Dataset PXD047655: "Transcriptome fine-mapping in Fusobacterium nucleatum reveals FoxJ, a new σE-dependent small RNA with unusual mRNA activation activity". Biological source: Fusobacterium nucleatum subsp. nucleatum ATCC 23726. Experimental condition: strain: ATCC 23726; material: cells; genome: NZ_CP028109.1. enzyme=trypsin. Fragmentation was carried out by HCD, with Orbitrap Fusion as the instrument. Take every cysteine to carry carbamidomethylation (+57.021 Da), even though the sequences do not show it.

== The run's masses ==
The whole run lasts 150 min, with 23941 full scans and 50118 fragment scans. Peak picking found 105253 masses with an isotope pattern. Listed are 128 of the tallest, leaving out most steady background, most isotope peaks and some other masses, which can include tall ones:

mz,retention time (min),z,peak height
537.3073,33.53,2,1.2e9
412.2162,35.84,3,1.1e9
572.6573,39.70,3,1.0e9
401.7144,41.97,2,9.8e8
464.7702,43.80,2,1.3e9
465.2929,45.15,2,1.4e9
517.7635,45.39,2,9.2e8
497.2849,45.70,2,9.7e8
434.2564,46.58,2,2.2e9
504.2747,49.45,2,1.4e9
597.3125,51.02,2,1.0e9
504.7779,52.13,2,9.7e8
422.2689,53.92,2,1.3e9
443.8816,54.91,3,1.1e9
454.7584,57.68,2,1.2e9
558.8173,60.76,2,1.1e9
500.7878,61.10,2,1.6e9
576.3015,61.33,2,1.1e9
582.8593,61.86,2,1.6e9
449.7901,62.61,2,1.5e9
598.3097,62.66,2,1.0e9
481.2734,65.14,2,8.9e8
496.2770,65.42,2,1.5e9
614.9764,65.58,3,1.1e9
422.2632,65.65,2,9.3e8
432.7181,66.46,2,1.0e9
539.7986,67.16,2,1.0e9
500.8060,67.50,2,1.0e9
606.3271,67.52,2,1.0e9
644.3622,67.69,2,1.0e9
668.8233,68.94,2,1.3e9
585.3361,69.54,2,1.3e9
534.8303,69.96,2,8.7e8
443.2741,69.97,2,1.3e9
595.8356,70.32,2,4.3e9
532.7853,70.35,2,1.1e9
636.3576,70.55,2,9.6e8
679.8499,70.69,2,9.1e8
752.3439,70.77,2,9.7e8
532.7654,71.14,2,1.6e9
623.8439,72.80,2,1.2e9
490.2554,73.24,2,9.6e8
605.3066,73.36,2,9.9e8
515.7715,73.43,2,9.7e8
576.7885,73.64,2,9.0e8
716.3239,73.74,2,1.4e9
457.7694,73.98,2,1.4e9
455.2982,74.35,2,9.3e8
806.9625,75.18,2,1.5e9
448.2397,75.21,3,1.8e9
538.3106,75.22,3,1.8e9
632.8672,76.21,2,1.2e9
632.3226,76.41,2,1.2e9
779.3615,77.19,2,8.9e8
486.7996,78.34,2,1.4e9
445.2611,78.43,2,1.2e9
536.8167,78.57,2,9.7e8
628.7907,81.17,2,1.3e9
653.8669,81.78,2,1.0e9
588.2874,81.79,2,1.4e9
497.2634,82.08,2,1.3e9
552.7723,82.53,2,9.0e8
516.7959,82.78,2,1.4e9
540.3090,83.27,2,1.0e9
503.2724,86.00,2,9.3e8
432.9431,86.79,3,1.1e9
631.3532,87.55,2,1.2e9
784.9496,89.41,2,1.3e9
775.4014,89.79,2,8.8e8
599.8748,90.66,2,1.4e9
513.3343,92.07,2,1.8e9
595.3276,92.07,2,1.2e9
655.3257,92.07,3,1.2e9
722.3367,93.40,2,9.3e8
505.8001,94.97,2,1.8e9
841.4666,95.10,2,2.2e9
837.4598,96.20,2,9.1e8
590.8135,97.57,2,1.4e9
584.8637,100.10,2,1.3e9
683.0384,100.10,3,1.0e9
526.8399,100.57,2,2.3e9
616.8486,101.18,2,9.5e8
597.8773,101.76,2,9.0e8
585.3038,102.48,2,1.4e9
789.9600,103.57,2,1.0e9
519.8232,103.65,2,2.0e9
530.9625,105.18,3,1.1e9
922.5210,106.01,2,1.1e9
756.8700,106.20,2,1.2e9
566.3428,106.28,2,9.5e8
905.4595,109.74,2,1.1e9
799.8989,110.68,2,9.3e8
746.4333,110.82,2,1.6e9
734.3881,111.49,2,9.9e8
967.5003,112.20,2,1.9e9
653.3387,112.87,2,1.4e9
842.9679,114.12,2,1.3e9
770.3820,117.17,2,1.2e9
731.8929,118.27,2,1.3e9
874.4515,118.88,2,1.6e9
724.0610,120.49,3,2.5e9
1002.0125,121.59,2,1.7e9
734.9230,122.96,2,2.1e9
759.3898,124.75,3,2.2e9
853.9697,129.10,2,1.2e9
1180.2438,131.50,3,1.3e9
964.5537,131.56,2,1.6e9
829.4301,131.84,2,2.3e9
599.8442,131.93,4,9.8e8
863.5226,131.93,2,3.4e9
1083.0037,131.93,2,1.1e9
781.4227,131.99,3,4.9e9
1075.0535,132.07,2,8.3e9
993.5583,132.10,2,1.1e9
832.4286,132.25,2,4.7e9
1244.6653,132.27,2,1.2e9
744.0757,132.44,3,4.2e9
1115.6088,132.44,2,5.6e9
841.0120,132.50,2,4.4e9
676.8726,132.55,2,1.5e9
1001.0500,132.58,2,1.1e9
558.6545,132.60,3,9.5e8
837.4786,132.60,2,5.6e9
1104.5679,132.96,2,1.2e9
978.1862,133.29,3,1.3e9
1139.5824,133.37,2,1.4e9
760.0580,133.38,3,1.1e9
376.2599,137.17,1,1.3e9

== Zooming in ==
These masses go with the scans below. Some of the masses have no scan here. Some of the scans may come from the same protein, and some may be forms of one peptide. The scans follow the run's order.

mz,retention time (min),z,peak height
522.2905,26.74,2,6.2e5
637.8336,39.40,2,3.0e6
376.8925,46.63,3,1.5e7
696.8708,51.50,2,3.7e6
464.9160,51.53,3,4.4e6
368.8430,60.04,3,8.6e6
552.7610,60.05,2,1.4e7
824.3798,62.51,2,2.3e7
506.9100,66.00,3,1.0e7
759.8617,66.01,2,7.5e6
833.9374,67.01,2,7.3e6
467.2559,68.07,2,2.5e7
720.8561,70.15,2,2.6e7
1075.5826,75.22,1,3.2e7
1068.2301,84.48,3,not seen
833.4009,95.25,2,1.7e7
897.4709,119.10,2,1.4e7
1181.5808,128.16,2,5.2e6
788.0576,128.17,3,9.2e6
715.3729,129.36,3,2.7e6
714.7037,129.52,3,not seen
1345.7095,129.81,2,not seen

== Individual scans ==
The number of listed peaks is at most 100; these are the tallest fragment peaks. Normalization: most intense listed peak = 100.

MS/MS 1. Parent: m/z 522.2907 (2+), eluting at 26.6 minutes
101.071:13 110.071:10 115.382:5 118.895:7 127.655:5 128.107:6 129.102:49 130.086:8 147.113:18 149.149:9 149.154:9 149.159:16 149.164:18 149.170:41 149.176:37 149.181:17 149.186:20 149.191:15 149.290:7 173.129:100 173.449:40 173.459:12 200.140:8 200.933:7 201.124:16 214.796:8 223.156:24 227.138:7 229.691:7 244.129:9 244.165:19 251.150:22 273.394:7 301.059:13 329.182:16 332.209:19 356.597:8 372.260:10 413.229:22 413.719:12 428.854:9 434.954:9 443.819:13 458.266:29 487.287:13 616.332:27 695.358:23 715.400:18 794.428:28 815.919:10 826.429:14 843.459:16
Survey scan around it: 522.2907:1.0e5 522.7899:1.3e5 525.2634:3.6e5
Peptide: TVQVEDKPK
Posterior probability: 99%
Annotation:
147.113: y1
244.165: y2
372.260: y3
487.287: y4
616.332: y5
715.400: y6
843.459: y7
201.124: b2
329.182: b3
129.102: y1-H2O
130.086: y1-NH3
227.138: y2-NH3
826.429: y7-NH3
413.229: y7-H2O^2+
413.719: y7-NH3^2+
173.129: a2
101.071: Q immonium

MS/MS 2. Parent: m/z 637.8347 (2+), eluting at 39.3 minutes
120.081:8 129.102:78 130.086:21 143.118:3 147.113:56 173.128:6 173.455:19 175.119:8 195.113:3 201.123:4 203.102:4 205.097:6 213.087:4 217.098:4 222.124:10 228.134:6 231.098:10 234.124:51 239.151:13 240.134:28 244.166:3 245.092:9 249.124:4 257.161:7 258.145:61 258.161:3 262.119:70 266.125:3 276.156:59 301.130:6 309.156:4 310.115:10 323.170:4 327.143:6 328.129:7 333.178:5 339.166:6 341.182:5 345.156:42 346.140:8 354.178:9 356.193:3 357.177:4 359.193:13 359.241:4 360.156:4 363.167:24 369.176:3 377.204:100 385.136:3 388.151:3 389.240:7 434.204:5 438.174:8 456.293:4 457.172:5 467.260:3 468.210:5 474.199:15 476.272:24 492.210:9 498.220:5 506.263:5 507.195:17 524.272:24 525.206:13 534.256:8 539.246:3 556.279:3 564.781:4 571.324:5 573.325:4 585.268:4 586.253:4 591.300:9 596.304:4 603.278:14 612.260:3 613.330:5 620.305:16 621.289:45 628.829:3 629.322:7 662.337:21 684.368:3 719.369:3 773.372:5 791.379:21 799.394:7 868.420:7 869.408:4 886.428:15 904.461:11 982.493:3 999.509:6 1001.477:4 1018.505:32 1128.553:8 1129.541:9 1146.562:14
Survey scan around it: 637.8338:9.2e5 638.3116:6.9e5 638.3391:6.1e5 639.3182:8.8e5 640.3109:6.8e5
Peptide: KQNLEADSIEK
Posterior probability: 99%
Annotation:
147.113: y1
276.156: y2
389.240: y3
476.272: y4
591.300: y5
662.337: y6
791.379: y7
904.461: y8
1018.505: y9
1146.562: y10
257.161: b2
613.330: b5
684.368: b6
799.394: b7
886.428: b8
999.509: b9
1128.553: b10
564.781: b10^2+
129.102: y1-H2O
130.086: y1-NH3
258.145: y2-H2O
773.372: y7-H2O
1001.477: y9-NH3
1129.541: y10-NH3
239.151: b2-H2O
240.134: b2-NH3
354.178: b3-NH3
467.260: b4-NH3
596.304: b5-NH3
868.420: b8-H2O
869.408: b8-NH3
982.493: b9-NH3
628.829: precursor-H2O^2+
629.322: precursor-NH3^2+
339.166: internal-NLE-H2O
356.193: internal-QNL
357.177: internal-NLE

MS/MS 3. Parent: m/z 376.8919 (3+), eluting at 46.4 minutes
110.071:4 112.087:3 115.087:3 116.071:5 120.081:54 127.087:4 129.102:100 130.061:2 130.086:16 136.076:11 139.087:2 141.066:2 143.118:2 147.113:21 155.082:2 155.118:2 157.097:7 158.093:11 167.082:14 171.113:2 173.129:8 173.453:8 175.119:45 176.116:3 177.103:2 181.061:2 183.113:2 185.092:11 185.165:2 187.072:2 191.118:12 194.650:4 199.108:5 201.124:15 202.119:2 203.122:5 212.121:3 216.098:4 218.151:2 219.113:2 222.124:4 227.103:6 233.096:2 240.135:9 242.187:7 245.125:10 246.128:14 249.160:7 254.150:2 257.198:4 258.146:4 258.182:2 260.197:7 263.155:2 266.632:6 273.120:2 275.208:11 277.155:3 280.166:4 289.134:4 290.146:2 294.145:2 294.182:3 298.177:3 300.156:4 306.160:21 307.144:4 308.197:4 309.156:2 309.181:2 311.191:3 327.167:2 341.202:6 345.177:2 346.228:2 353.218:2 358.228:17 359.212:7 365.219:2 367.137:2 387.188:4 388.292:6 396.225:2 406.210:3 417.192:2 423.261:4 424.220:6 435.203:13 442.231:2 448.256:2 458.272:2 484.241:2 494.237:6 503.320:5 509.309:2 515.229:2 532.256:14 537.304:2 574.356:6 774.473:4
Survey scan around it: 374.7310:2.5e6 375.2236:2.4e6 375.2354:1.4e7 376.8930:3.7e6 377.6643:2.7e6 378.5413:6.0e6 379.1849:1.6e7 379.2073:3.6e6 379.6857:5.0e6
Peptide: EKPSLADLKK
Posterior probability: 90%
Annotation:
147.113: y1
275.208: y2
388.292: y3
194.650: y3^2+
503.320: y4
574.356: y5
774.473: y7
258.146: b2
442.231: b4
129.102: y1-H2O
130.086: y1-NH3
257.198: y2-H2O
258.182: y2-NH3
240.135: b2-H2O
424.220: b4-H2O
537.304: b5-H2O

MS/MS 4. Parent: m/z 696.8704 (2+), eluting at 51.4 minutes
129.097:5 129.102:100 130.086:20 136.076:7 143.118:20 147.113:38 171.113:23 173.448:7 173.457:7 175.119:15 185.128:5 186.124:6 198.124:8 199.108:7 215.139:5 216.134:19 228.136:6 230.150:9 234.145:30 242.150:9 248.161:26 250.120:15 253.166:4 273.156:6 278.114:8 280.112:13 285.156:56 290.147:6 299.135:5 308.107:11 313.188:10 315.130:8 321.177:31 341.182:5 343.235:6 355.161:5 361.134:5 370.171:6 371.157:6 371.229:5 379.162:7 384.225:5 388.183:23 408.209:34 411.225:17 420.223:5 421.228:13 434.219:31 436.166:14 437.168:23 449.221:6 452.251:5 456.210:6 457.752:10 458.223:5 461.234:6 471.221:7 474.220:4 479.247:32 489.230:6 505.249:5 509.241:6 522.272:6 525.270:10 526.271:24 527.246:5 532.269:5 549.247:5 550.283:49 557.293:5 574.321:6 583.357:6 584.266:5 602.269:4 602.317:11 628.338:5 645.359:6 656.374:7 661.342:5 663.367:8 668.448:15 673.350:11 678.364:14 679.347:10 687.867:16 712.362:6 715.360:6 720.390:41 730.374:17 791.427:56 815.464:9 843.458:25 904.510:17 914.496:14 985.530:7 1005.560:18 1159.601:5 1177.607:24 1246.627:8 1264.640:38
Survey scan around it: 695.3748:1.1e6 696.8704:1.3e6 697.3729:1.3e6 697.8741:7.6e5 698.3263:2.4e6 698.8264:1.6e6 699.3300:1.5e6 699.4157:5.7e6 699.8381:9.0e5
Peptide: KSGDTLAGIAASSSK
Posterior probability: 99%
Annotation:
147.113: y1
234.145: y2
321.177: y3
408.209: y4
479.247: y5
550.283: y6
663.367: y7
720.390: y8
791.427: y9
904.510: y10
1005.560: y11
1177.607: y13
1264.640: y14
216.134: b2
273.156: b3
388.183: b4
489.230: b5
602.317: b6
673.350: b7
730.374: b8
843.458: b9
914.496: b10
457.752: b10^2+
985.530: b11
1159.601: b13
1246.627: b14
129.102: y1-H2O
130.086: y1-NH3
461.234: y5-H2O
532.269: y6-H2O
645.359: y7-H2O
198.124: b2-H2O
199.108: b2-NH3
370.171: b4-H2O
371.157: b4-NH3
471.221: b5-H2O
712.362: b8-H2O
574.321: a6
815.464: a9
687.867: precursor-H2O^2+
143.118: internal-GI-CO
171.113: internal-GI
185.128: internal-LA
215.139: internal-TL
242.150: internal-LAG
313.188: internal-AGIA
361.134: internal-SGDT

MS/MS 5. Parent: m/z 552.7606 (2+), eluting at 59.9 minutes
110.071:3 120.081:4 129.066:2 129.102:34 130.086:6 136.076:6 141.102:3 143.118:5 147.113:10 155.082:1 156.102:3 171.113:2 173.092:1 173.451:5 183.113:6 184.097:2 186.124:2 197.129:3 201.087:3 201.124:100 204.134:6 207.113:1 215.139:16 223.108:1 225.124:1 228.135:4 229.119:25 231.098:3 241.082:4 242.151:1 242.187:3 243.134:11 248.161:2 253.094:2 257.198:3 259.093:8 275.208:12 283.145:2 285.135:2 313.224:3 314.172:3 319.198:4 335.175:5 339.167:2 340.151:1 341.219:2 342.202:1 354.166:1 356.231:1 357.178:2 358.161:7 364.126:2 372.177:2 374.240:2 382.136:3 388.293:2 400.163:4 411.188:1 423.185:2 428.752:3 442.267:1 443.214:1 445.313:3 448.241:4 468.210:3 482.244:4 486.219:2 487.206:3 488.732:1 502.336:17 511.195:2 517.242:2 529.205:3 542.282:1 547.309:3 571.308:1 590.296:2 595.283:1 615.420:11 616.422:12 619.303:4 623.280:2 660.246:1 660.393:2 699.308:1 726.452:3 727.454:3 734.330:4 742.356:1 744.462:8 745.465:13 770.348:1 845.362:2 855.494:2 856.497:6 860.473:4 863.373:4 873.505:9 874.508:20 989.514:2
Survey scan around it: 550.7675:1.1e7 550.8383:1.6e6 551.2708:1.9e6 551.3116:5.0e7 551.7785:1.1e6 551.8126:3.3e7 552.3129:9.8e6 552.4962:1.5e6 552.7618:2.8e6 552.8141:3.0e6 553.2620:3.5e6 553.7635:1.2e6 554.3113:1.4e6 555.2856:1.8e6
Peptide: AGLEDHFMGK
Posterior probability: 90%
Annotation:
147.113: y1
204.134: y2
335.175: y3
482.244: y4
619.303: y5
734.330: y6
863.373: y7
488.732: y8^2+
517.242: y9^2+
129.066: b2
242.151: b3
486.219: b5
623.280: b6
770.348: b7
129.102: y1-H2O
130.086: y1-NH3
186.124: y2-H2O
845.362: y7-H2O
423.185: y7-H2O^2+
468.210: b5-H2O
595.283: a6
742.356: a7
110.071: H immonium
120.081: F immonium
Likely also present: DLEEIGGLKK [z=2] - b2 229.119, y2 275.208, b3 358.161, y3 388.293, y4 445.313, b4 487.206, y5 502.336, y6 615.420, y7 744.462, y8 873.505

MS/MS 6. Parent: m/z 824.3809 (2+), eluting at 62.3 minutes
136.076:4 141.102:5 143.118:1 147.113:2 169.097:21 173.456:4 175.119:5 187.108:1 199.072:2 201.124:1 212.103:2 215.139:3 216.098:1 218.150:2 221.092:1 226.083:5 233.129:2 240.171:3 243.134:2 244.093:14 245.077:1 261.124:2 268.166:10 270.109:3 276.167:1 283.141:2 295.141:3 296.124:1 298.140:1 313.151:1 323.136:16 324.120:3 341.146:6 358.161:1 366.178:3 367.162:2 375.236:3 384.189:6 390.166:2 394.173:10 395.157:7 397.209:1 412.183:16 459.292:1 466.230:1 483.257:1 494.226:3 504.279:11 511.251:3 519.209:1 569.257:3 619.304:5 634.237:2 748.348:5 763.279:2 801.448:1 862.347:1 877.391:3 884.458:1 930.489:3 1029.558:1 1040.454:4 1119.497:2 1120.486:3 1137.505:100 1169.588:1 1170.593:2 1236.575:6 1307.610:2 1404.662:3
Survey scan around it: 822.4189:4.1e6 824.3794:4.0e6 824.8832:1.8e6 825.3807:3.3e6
Peptide: ENPAVPYEEDEVTR
Posterior probability: 99%
Annotation:
175.119: y1
276.167: y2
375.236: y3
504.279: y4
619.304: y5
748.348: y6
877.391: y7
1040.454: y8
1137.505: y9
569.257: y9^2+
1236.575: y10
1307.610: y11
1404.662: y12
244.093: b2
341.146: b3
412.183: b4
511.251: b5
1119.497: y9-H2O
1120.486: y9-NH3
226.083: b2-H2O
323.136: b3-H2O
324.120: b3-NH3
394.173: b4-H2O
395.157: b4-NH3
494.226: b5-NH3
216.098: a2
313.151: a3
384.189: a4
483.257: a5
141.102: internal-PA-CO
169.097: internal-PA
201.124: internal-VT
212.103: internal-NP
233.129: internal-PY-CO
245.077: internal-ED
261.124: internal-PY
268.166: internal-PAV
283.141: internal-NPA
390.166: internal-PYE
519.209: internal-PYEE
634.237: internal-PYEED
763.279: internal-PYEEDE
136.076: Y immonium

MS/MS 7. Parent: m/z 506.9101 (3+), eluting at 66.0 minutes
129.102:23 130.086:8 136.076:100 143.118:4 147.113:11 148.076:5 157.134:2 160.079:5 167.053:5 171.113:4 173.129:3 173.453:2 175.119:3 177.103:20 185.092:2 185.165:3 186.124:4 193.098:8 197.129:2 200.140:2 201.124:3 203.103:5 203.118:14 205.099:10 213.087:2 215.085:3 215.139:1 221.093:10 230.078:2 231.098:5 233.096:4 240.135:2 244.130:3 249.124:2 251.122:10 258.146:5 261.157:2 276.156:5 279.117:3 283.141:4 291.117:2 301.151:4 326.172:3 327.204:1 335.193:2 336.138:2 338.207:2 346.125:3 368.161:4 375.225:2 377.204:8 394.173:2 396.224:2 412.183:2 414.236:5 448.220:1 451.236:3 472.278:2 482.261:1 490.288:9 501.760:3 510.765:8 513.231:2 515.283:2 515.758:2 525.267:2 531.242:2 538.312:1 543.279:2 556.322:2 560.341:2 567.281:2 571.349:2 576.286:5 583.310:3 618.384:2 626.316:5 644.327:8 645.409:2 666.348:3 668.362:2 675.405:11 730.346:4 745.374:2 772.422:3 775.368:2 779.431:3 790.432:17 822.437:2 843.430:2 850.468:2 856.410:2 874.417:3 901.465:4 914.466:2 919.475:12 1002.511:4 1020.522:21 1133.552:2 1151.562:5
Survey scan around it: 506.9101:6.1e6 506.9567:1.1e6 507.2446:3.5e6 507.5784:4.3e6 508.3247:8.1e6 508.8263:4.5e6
Peptide: YGFMTEDGKLTEK
Posterior probability: 99%
Annotation:
147.113: y1
276.156: y2
377.204: y3
490.288: y4
618.384: y5
675.405: y6
338.207: y6^2+
790.432: y7
919.475: y8
1020.522: y9
510.765: y9^2+
1151.562: y10
576.286: y10^2+
221.093: b2
368.161: b3
129.102: y1-H2O
130.086: y1-NH3
258.146: y2-H2O
472.278: y4-H2O
772.422: y7-H2O
901.465: y8-H2O
451.236: y8-H2O^2+
1002.511: y9-H2O
501.760: y9-H2O^2+
1133.552: y10-H2O
567.281: y10-H2O^2+
193.098: a2
177.103: internal-GF-CO
186.124: internal-GK
197.129: internal-LT-H2O
203.103: internal-TE-CO
205.099: internal-GF
213.087: internal-TE-H2O
215.085: internal-MT-H2O
215.139: internal-LT
231.098: internal-TE
233.096: internal-MT
251.122: internal-FM-CO
279.117: internal-FM
301.151: internal-DGK
336.138: internal-GFM
346.125: internal-TED
414.236: internal-DGKL
136.076: Y immonium

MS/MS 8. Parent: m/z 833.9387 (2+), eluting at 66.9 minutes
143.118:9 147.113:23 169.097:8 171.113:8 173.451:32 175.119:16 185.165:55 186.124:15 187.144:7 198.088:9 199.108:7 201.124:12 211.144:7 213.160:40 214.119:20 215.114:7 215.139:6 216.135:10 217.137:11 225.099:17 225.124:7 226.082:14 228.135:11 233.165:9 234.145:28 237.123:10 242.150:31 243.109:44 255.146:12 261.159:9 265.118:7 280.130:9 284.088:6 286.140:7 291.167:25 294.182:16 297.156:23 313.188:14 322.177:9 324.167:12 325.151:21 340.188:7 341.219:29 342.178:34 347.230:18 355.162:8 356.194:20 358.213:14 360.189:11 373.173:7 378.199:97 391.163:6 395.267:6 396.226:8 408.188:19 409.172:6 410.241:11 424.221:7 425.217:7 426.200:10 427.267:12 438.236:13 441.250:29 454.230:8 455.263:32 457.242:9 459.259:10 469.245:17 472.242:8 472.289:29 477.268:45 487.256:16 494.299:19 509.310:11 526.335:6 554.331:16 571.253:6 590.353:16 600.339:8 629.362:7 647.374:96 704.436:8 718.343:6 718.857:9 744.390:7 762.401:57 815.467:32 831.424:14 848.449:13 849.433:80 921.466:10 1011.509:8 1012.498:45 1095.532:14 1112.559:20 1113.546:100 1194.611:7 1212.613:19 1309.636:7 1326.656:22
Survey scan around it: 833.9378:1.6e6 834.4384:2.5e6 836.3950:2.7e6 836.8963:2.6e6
Peptide: VLQNVTYSN[Deamidated]GLVSGSK
Posterior probability: 99%
Annotation:
147.113: y1
234.145: y2
291.167: y3
378.199: y4
477.268: y5
590.353: y6
647.374: y7
762.401: y8
849.433: y9
425.217: y9^2+
1012.498: y10
1113.546: y11
1212.613: y12
1326.656: y13
213.160: b2
341.219: b3
455.263: b4
554.331: b5
216.135: y2-H2O
360.189: y4-H2O
459.259: y5-H2O
629.362: y7-H2O
744.390: y8-H2O
831.424: y9-H2O
1095.532: y11-H2O
1194.611: y12-H2O
1309.636: y13-NH3
718.857: y14-H2O^2+
438.236: b4-NH3
185.165: a2
427.267: a4
526.335: a5
143.118: internal-GL-CO
171.113: internal-GL
186.124: internal-NV-CO
201.124: internal-VT
214.119: internal-NV
215.114: internal-QN-CO
237.123: internal-TY-CO
242.150: internal-LQ
243.109: internal-QN
265.118: internal-TY
286.140: internal-N[Deamidated]GL
342.178: internal-QNV
356.194: internal-LQN
373.173: internal-SN[Deamidated]GL

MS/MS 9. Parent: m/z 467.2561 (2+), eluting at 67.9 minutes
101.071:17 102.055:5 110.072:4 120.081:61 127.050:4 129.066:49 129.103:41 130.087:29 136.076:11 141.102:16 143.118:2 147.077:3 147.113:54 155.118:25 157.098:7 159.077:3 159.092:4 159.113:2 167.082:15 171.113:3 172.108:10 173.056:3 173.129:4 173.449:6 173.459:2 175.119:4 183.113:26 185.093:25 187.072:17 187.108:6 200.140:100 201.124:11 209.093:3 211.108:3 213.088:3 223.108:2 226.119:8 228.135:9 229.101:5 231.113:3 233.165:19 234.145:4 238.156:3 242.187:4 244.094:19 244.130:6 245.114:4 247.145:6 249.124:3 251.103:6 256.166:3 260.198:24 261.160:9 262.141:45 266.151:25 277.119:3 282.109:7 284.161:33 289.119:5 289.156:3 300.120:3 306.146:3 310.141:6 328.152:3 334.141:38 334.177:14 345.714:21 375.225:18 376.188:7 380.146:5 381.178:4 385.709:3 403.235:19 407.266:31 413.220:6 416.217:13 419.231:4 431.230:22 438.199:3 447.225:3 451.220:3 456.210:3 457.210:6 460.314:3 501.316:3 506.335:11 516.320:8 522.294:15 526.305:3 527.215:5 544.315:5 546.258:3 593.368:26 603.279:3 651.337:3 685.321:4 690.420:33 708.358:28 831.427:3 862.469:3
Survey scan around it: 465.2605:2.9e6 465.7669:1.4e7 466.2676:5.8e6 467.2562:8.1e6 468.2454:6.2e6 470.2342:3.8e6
Peptide: AGDPSVFLK
Posterior probability: 99%
Annotation:
147.113: y1
260.198: y2
407.266: y3
506.335: y4
593.368: y5
690.420: y6
345.714: y6^2+
862.469: y8
129.066: b2
244.094: b3
129.103: y1-H2O
130.087: y1-NH3
242.187: y2-H2O
101.071: a2
266.151: internal-PSV-H2O
282.109: internal-DPS-H2O
284.161: internal-PSV
300.120: internal-DPS
334.177: internal-SVF
431.230: internal-PSVF
544.315: internal-PSVFL
120.081: F immonium

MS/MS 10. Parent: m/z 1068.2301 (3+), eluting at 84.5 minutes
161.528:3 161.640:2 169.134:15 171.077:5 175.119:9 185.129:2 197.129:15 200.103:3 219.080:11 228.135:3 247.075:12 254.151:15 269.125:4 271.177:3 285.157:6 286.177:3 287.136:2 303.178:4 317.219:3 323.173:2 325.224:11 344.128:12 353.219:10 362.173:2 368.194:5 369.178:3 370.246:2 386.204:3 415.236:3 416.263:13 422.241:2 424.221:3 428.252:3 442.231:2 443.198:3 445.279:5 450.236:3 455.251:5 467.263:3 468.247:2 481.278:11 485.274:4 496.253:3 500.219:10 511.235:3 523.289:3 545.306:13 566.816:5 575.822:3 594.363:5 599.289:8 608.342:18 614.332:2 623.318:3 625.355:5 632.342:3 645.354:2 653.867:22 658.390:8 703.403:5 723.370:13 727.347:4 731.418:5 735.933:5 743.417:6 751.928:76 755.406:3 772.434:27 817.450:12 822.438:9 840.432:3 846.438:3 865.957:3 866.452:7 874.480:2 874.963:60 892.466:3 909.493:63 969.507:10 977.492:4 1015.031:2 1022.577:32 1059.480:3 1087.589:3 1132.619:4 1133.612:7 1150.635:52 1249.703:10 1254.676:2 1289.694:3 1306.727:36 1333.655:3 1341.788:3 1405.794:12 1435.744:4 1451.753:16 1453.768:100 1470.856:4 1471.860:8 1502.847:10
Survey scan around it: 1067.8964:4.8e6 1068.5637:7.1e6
Peptide: KENLSYIALNNGIFNLDSLELEPHSKDK isolated at M+1
Posterior probability: 25%
Other candidates: anything else 75%
Annotation:
614.332: y5
840.432: y7
485.274: b4
368.194: b6^2+
846.438: b15^2+
467.263: b4-H2O
468.247: b4-NH3

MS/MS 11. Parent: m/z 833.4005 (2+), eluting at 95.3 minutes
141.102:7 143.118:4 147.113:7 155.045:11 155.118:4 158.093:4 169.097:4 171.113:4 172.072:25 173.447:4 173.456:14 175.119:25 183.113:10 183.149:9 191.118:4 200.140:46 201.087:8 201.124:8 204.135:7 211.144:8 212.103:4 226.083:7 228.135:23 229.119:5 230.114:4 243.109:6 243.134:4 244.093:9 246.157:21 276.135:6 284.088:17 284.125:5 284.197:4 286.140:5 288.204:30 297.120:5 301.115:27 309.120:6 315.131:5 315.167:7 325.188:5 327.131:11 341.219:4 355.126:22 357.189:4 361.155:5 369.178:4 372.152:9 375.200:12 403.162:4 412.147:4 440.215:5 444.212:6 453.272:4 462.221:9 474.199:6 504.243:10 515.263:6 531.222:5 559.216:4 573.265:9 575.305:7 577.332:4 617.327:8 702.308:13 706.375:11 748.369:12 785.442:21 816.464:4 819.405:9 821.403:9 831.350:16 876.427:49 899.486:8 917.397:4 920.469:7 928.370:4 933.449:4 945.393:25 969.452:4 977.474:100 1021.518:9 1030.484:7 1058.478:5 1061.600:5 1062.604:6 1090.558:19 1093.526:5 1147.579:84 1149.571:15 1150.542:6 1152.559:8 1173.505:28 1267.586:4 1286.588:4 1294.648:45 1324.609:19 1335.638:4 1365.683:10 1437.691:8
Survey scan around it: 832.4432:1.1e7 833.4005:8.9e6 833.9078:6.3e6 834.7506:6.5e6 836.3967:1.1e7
Peptide: GNEAFGITGAMIEEAR
Posterior probability: 99%
Annotation:
175.119: y1
246.157: y2
375.200: y3
504.243: y4
617.327: y5
748.369: y6
819.405: y7
876.427: y8
977.474: y9
1090.558: y10
1147.579: y11
1294.648: y12
1365.683: y13
172.072: b2
301.115: b3
372.152: b4
158.093: y1-NH3
357.189: y3-H2O
155.045: b2-NH3
284.088: b3-NH3
355.126: b4-NH3
559.216: b6-NH3
143.118: internal-GI-CO
171.113: internal-GI
201.087: internal-EA
212.103: internal-TGA-H2O
226.083: internal-NE-H2O
230.114: internal-TGA
243.134: internal-IE
244.093: internal-NE
276.135: internal-AFG
297.120: internal-NEA-H2O
315.131: internal-NEA
361.155: internal-TGAM
Likely also present: NIIGDMTVDETLTSR [z=2] - b2 228.135, b3 341.219, y5 577.332, y6 706.375, y7 821.403, y8 920.469, y9 1021.518, y10 1152.559, y11 1267.586, y12 1324.609, y13 1437.691

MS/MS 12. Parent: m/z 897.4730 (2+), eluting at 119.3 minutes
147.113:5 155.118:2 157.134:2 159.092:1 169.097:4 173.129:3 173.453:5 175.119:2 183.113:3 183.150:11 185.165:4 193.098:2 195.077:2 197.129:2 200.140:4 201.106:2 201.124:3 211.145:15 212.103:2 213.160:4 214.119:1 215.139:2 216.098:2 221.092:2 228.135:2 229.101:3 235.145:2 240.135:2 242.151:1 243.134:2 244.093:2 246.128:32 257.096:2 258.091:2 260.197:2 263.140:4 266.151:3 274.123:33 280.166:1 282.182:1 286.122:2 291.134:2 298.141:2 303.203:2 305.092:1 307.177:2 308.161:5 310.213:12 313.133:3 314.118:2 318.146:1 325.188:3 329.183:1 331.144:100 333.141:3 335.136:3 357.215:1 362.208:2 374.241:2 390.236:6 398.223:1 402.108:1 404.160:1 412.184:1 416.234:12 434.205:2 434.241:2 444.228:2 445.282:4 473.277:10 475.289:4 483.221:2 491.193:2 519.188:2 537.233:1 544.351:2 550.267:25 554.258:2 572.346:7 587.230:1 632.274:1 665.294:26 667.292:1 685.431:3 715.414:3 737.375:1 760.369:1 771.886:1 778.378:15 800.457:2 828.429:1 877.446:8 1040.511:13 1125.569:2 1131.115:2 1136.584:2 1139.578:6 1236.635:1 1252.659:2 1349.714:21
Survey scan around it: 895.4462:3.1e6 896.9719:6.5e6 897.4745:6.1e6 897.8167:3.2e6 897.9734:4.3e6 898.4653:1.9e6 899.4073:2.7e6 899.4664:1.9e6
Peptide: none found

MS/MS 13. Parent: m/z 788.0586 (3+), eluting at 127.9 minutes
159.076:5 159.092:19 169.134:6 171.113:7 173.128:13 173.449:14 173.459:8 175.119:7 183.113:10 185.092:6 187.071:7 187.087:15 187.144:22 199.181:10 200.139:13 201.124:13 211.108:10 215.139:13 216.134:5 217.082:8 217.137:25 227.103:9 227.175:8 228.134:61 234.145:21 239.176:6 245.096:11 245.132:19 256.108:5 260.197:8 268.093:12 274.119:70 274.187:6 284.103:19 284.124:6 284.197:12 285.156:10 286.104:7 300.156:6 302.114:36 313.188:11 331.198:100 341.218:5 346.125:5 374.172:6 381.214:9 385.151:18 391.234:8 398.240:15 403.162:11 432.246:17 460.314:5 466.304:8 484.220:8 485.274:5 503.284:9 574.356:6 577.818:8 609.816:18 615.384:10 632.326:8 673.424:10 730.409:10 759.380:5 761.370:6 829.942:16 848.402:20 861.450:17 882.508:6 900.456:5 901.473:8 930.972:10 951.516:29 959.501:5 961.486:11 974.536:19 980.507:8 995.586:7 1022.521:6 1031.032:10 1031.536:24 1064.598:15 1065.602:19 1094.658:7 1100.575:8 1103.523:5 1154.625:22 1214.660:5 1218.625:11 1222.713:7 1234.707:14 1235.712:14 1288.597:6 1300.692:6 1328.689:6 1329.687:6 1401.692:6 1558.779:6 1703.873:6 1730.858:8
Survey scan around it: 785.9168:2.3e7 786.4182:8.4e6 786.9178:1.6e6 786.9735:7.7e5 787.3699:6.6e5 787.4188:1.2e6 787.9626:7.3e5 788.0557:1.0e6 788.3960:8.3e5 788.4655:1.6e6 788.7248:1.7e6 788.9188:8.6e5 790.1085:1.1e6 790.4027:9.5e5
Peptide: DWTVSDLREWLLSEEATPSK
Posterior probability: 99%
Annotation:
234.145: y2
331.198: y3
432.246: y4
503.284: y5
632.326: y6
761.370: y7
848.402: y8
961.486: y9
829.942: y14^2+
930.972: y16^2+
980.507: y17^2+
1031.032: y18^2+
302.114: b2
403.162: b3
1288.597: b10
1401.692: b11
216.134: y2-H2O
313.188: y3-H2O
485.274: y5-H2O
1022.521: y18-NH3^2+
284.103: b2-H2O
385.151: b3-H2O
484.220: b4-H2O
274.119: a2
346.125: internal-SEE
159.092: W immonium
1031.536: y18^2+ iso1
Likely also present: INIGLLYDVNSILK [z=2] - b2 228.134, y2 260.197, b3 341.218, b4 398.240, y4 460.314, y5 574.356, y6 673.424, y8 951.516, y9 1064.598, y11 1234.707

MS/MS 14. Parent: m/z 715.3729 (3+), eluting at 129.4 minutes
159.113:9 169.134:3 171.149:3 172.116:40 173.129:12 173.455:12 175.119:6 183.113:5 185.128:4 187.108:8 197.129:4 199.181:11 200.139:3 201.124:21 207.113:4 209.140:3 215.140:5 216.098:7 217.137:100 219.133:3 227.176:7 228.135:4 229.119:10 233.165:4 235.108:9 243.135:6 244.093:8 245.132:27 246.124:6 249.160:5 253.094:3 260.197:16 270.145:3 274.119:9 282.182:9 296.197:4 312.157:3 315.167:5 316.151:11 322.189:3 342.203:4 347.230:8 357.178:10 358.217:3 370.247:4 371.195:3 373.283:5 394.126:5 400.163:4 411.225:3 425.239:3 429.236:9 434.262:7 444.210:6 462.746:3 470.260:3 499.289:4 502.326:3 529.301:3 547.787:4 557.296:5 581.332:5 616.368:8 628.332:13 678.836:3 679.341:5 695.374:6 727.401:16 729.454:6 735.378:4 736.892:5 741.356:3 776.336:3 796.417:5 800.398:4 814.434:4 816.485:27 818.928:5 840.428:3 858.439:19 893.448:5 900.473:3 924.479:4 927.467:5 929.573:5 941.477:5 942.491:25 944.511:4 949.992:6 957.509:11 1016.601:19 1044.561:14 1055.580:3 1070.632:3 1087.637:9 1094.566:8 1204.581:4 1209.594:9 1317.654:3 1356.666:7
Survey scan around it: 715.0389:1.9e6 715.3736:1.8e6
Peptide: MILSVELFDHVYNFSSLK isolated at M+2
Posterior probability: 99%
Annotation:
260.197: y2
347.230: y3
434.262: y4
581.332: y5
695.374: y6
858.439: y7
957.509: y8
1094.566: y9
547.787: y9^2+
1209.594: y10
1356.666: y11
678.836: y11^2+
735.378: y12^2+
245.132: b2
358.217: b3
840.428: y7-H2O
217.137: a2
316.151: internal-SVE
342.203: internal-VEL
400.163: internal-FDH
429.236: internal-LSVE
679.341: y11^2+ iso1

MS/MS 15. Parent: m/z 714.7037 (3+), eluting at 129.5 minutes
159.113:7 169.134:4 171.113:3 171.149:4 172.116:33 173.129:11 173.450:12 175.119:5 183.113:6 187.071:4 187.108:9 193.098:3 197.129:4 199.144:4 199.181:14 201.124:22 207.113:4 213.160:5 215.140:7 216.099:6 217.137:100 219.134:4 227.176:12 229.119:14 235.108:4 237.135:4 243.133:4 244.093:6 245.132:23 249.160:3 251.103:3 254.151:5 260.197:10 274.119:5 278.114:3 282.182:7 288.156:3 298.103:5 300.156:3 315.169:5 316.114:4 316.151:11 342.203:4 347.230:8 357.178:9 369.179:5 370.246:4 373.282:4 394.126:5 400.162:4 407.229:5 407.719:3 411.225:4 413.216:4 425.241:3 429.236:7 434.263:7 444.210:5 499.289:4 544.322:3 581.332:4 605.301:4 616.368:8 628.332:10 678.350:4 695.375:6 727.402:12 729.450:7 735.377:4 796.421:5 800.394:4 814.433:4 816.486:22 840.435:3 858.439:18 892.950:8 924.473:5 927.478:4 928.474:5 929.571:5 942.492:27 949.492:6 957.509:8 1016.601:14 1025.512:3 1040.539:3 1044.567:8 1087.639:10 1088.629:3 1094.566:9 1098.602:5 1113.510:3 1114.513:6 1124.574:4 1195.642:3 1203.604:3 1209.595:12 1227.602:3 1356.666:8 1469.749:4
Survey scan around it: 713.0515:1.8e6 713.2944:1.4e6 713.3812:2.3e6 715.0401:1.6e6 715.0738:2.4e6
Peptide: MILSVELFDHVYNFSSLK
Posterior probability: 99%
Annotation:
260.197: y2
347.230: y3
434.263: y4
581.332: y5
695.375: y6
858.439: y7
957.509: y8
1094.566: y9
1209.595: y10
605.301: y10^2+
1356.666: y11
1469.749: y12
735.377: y12^2+
892.950: y15^2+
949.492: y16^2+
245.132: b2
544.322: b5
678.350: y6-NH3
840.435: y7-H2O
217.137: a2
288.156: internal-SSL
316.151: internal-SVE
342.203: internal-VEL
400.162: internal-FDH
429.236: internal-LSVE
Likely also present: KAGIEEVSQLASLSLNELLK [z=3] - b4 370.246, y3 373.282, b5 499.289, y5 616.368, b6 628.332, b7 727.402, y6 729.450, b8 814.433, y7 816.486, y8 929.571, b9 942.492, y9 1016.601, y10 1087.639

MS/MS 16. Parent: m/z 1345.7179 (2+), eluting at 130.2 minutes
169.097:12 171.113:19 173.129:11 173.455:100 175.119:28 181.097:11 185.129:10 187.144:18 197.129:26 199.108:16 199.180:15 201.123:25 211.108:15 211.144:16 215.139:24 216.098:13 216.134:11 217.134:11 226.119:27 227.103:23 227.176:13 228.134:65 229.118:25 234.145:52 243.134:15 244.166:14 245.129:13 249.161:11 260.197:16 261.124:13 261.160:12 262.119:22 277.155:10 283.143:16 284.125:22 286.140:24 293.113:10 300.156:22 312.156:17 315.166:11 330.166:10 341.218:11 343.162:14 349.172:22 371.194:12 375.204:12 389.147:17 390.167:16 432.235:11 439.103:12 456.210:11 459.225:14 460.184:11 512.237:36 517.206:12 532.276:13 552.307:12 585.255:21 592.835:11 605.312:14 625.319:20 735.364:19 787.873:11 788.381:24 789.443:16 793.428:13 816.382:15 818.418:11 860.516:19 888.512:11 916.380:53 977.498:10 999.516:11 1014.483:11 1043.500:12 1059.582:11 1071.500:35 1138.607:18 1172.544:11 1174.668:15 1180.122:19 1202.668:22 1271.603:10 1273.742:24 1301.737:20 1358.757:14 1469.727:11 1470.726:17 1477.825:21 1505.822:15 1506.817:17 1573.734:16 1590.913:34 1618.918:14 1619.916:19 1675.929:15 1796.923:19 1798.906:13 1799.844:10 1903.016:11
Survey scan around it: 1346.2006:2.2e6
Peptide: RFQPFLVNTVVGFIGPEYLYDSK isolated at M+1
Posterior probability: 90%
Annotation:
234.145: y2
349.172: y3
512.237: y4
625.319: y5
788.381: y6
1014.483: y8
1071.500: y9
432.235: b3
789.443: b6
888.512: b7
1202.668: b10
1301.737: b11
1358.757: b12
1505.822: b13
1618.918: b14
1675.929: b15
216.134: y2-H2O
1469.727: y13-H2O
1470.726: y13-NH3
735.364: y13-H2O^2+
860.516: a7
1174.668: a10
1273.742: a11
1477.825: a13
1590.913: a14
284.125: internal-GPE
315.166: internal-VNT
375.204: internal-GFIG
390.167: internal-PEY
1506.817: b13 iso1
1619.916: b14 iso1

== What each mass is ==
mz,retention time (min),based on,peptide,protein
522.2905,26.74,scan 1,TVQVEDKPK,tonB2
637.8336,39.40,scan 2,KQNLEADSIEK,tonB2
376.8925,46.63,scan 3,EKPSLADLKK,tonB2
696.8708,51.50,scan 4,KSGDTLAGIAASSSK,eutB
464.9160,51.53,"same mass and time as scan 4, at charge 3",KSGDTLAGIAASSSK,eutB
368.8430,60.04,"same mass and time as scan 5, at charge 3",AGLEDHFMGK,eutB
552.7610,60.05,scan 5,AGLEDHFMGK,eutB
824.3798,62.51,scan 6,ENPAVPYEEDEVTR,eutB
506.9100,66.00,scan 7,YGFMTEDGKLTEK,eutB
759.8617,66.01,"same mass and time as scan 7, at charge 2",YGFMTEDGKLTEK,eutB
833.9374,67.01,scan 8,VLQNVTYSN[Deamidated]GLVSGSK,tonB2
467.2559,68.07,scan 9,AGDPSVFLK,eutB
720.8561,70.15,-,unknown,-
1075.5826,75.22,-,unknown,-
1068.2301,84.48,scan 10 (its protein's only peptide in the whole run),KENLSYIALNNGIFNLDSLELEPHSKDK isolated at M+1 (only a guess),"Replication protein (A0A323TTW4), if the peptide is right (rests on one peptide)"
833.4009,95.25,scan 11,GNEAFGITGAMIEEAR,eutB
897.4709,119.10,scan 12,unknown,-
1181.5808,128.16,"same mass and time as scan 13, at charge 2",DWTVSDLREWLLSEEATPSK,eutB
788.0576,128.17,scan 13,DWTVSDLREWLLSEEATPSK,eutB
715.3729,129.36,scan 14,MILSVELFDHVYNFSSLK isolated at M+2,eutB
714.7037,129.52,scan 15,MILSVELFDHVYNFSSLK,eutB
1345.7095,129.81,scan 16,RFQPFLVNTVVGFIGPEYLYDSK isolated at M+1,eutB

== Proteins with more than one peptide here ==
- Scans 1, 2, 3 and 8: 4 peptides of TonB family domain protein (tonB2, D5RCU5). These scans cover residues 65-75, 104-112, 118-127 and 156-171 of its 266 residues.
- Scans 4, 5, 6, 7, 9, 11, 13, 14, 15 and 16: 9 peptides of Ethanolamine ammonia-lyase large subunit (eutB, Q8RH36). These scans cover residues 1-18, 28-42, 61-74, 90-109, 254-269, 317-339, 344-353 and 434-455 of its 455 residues.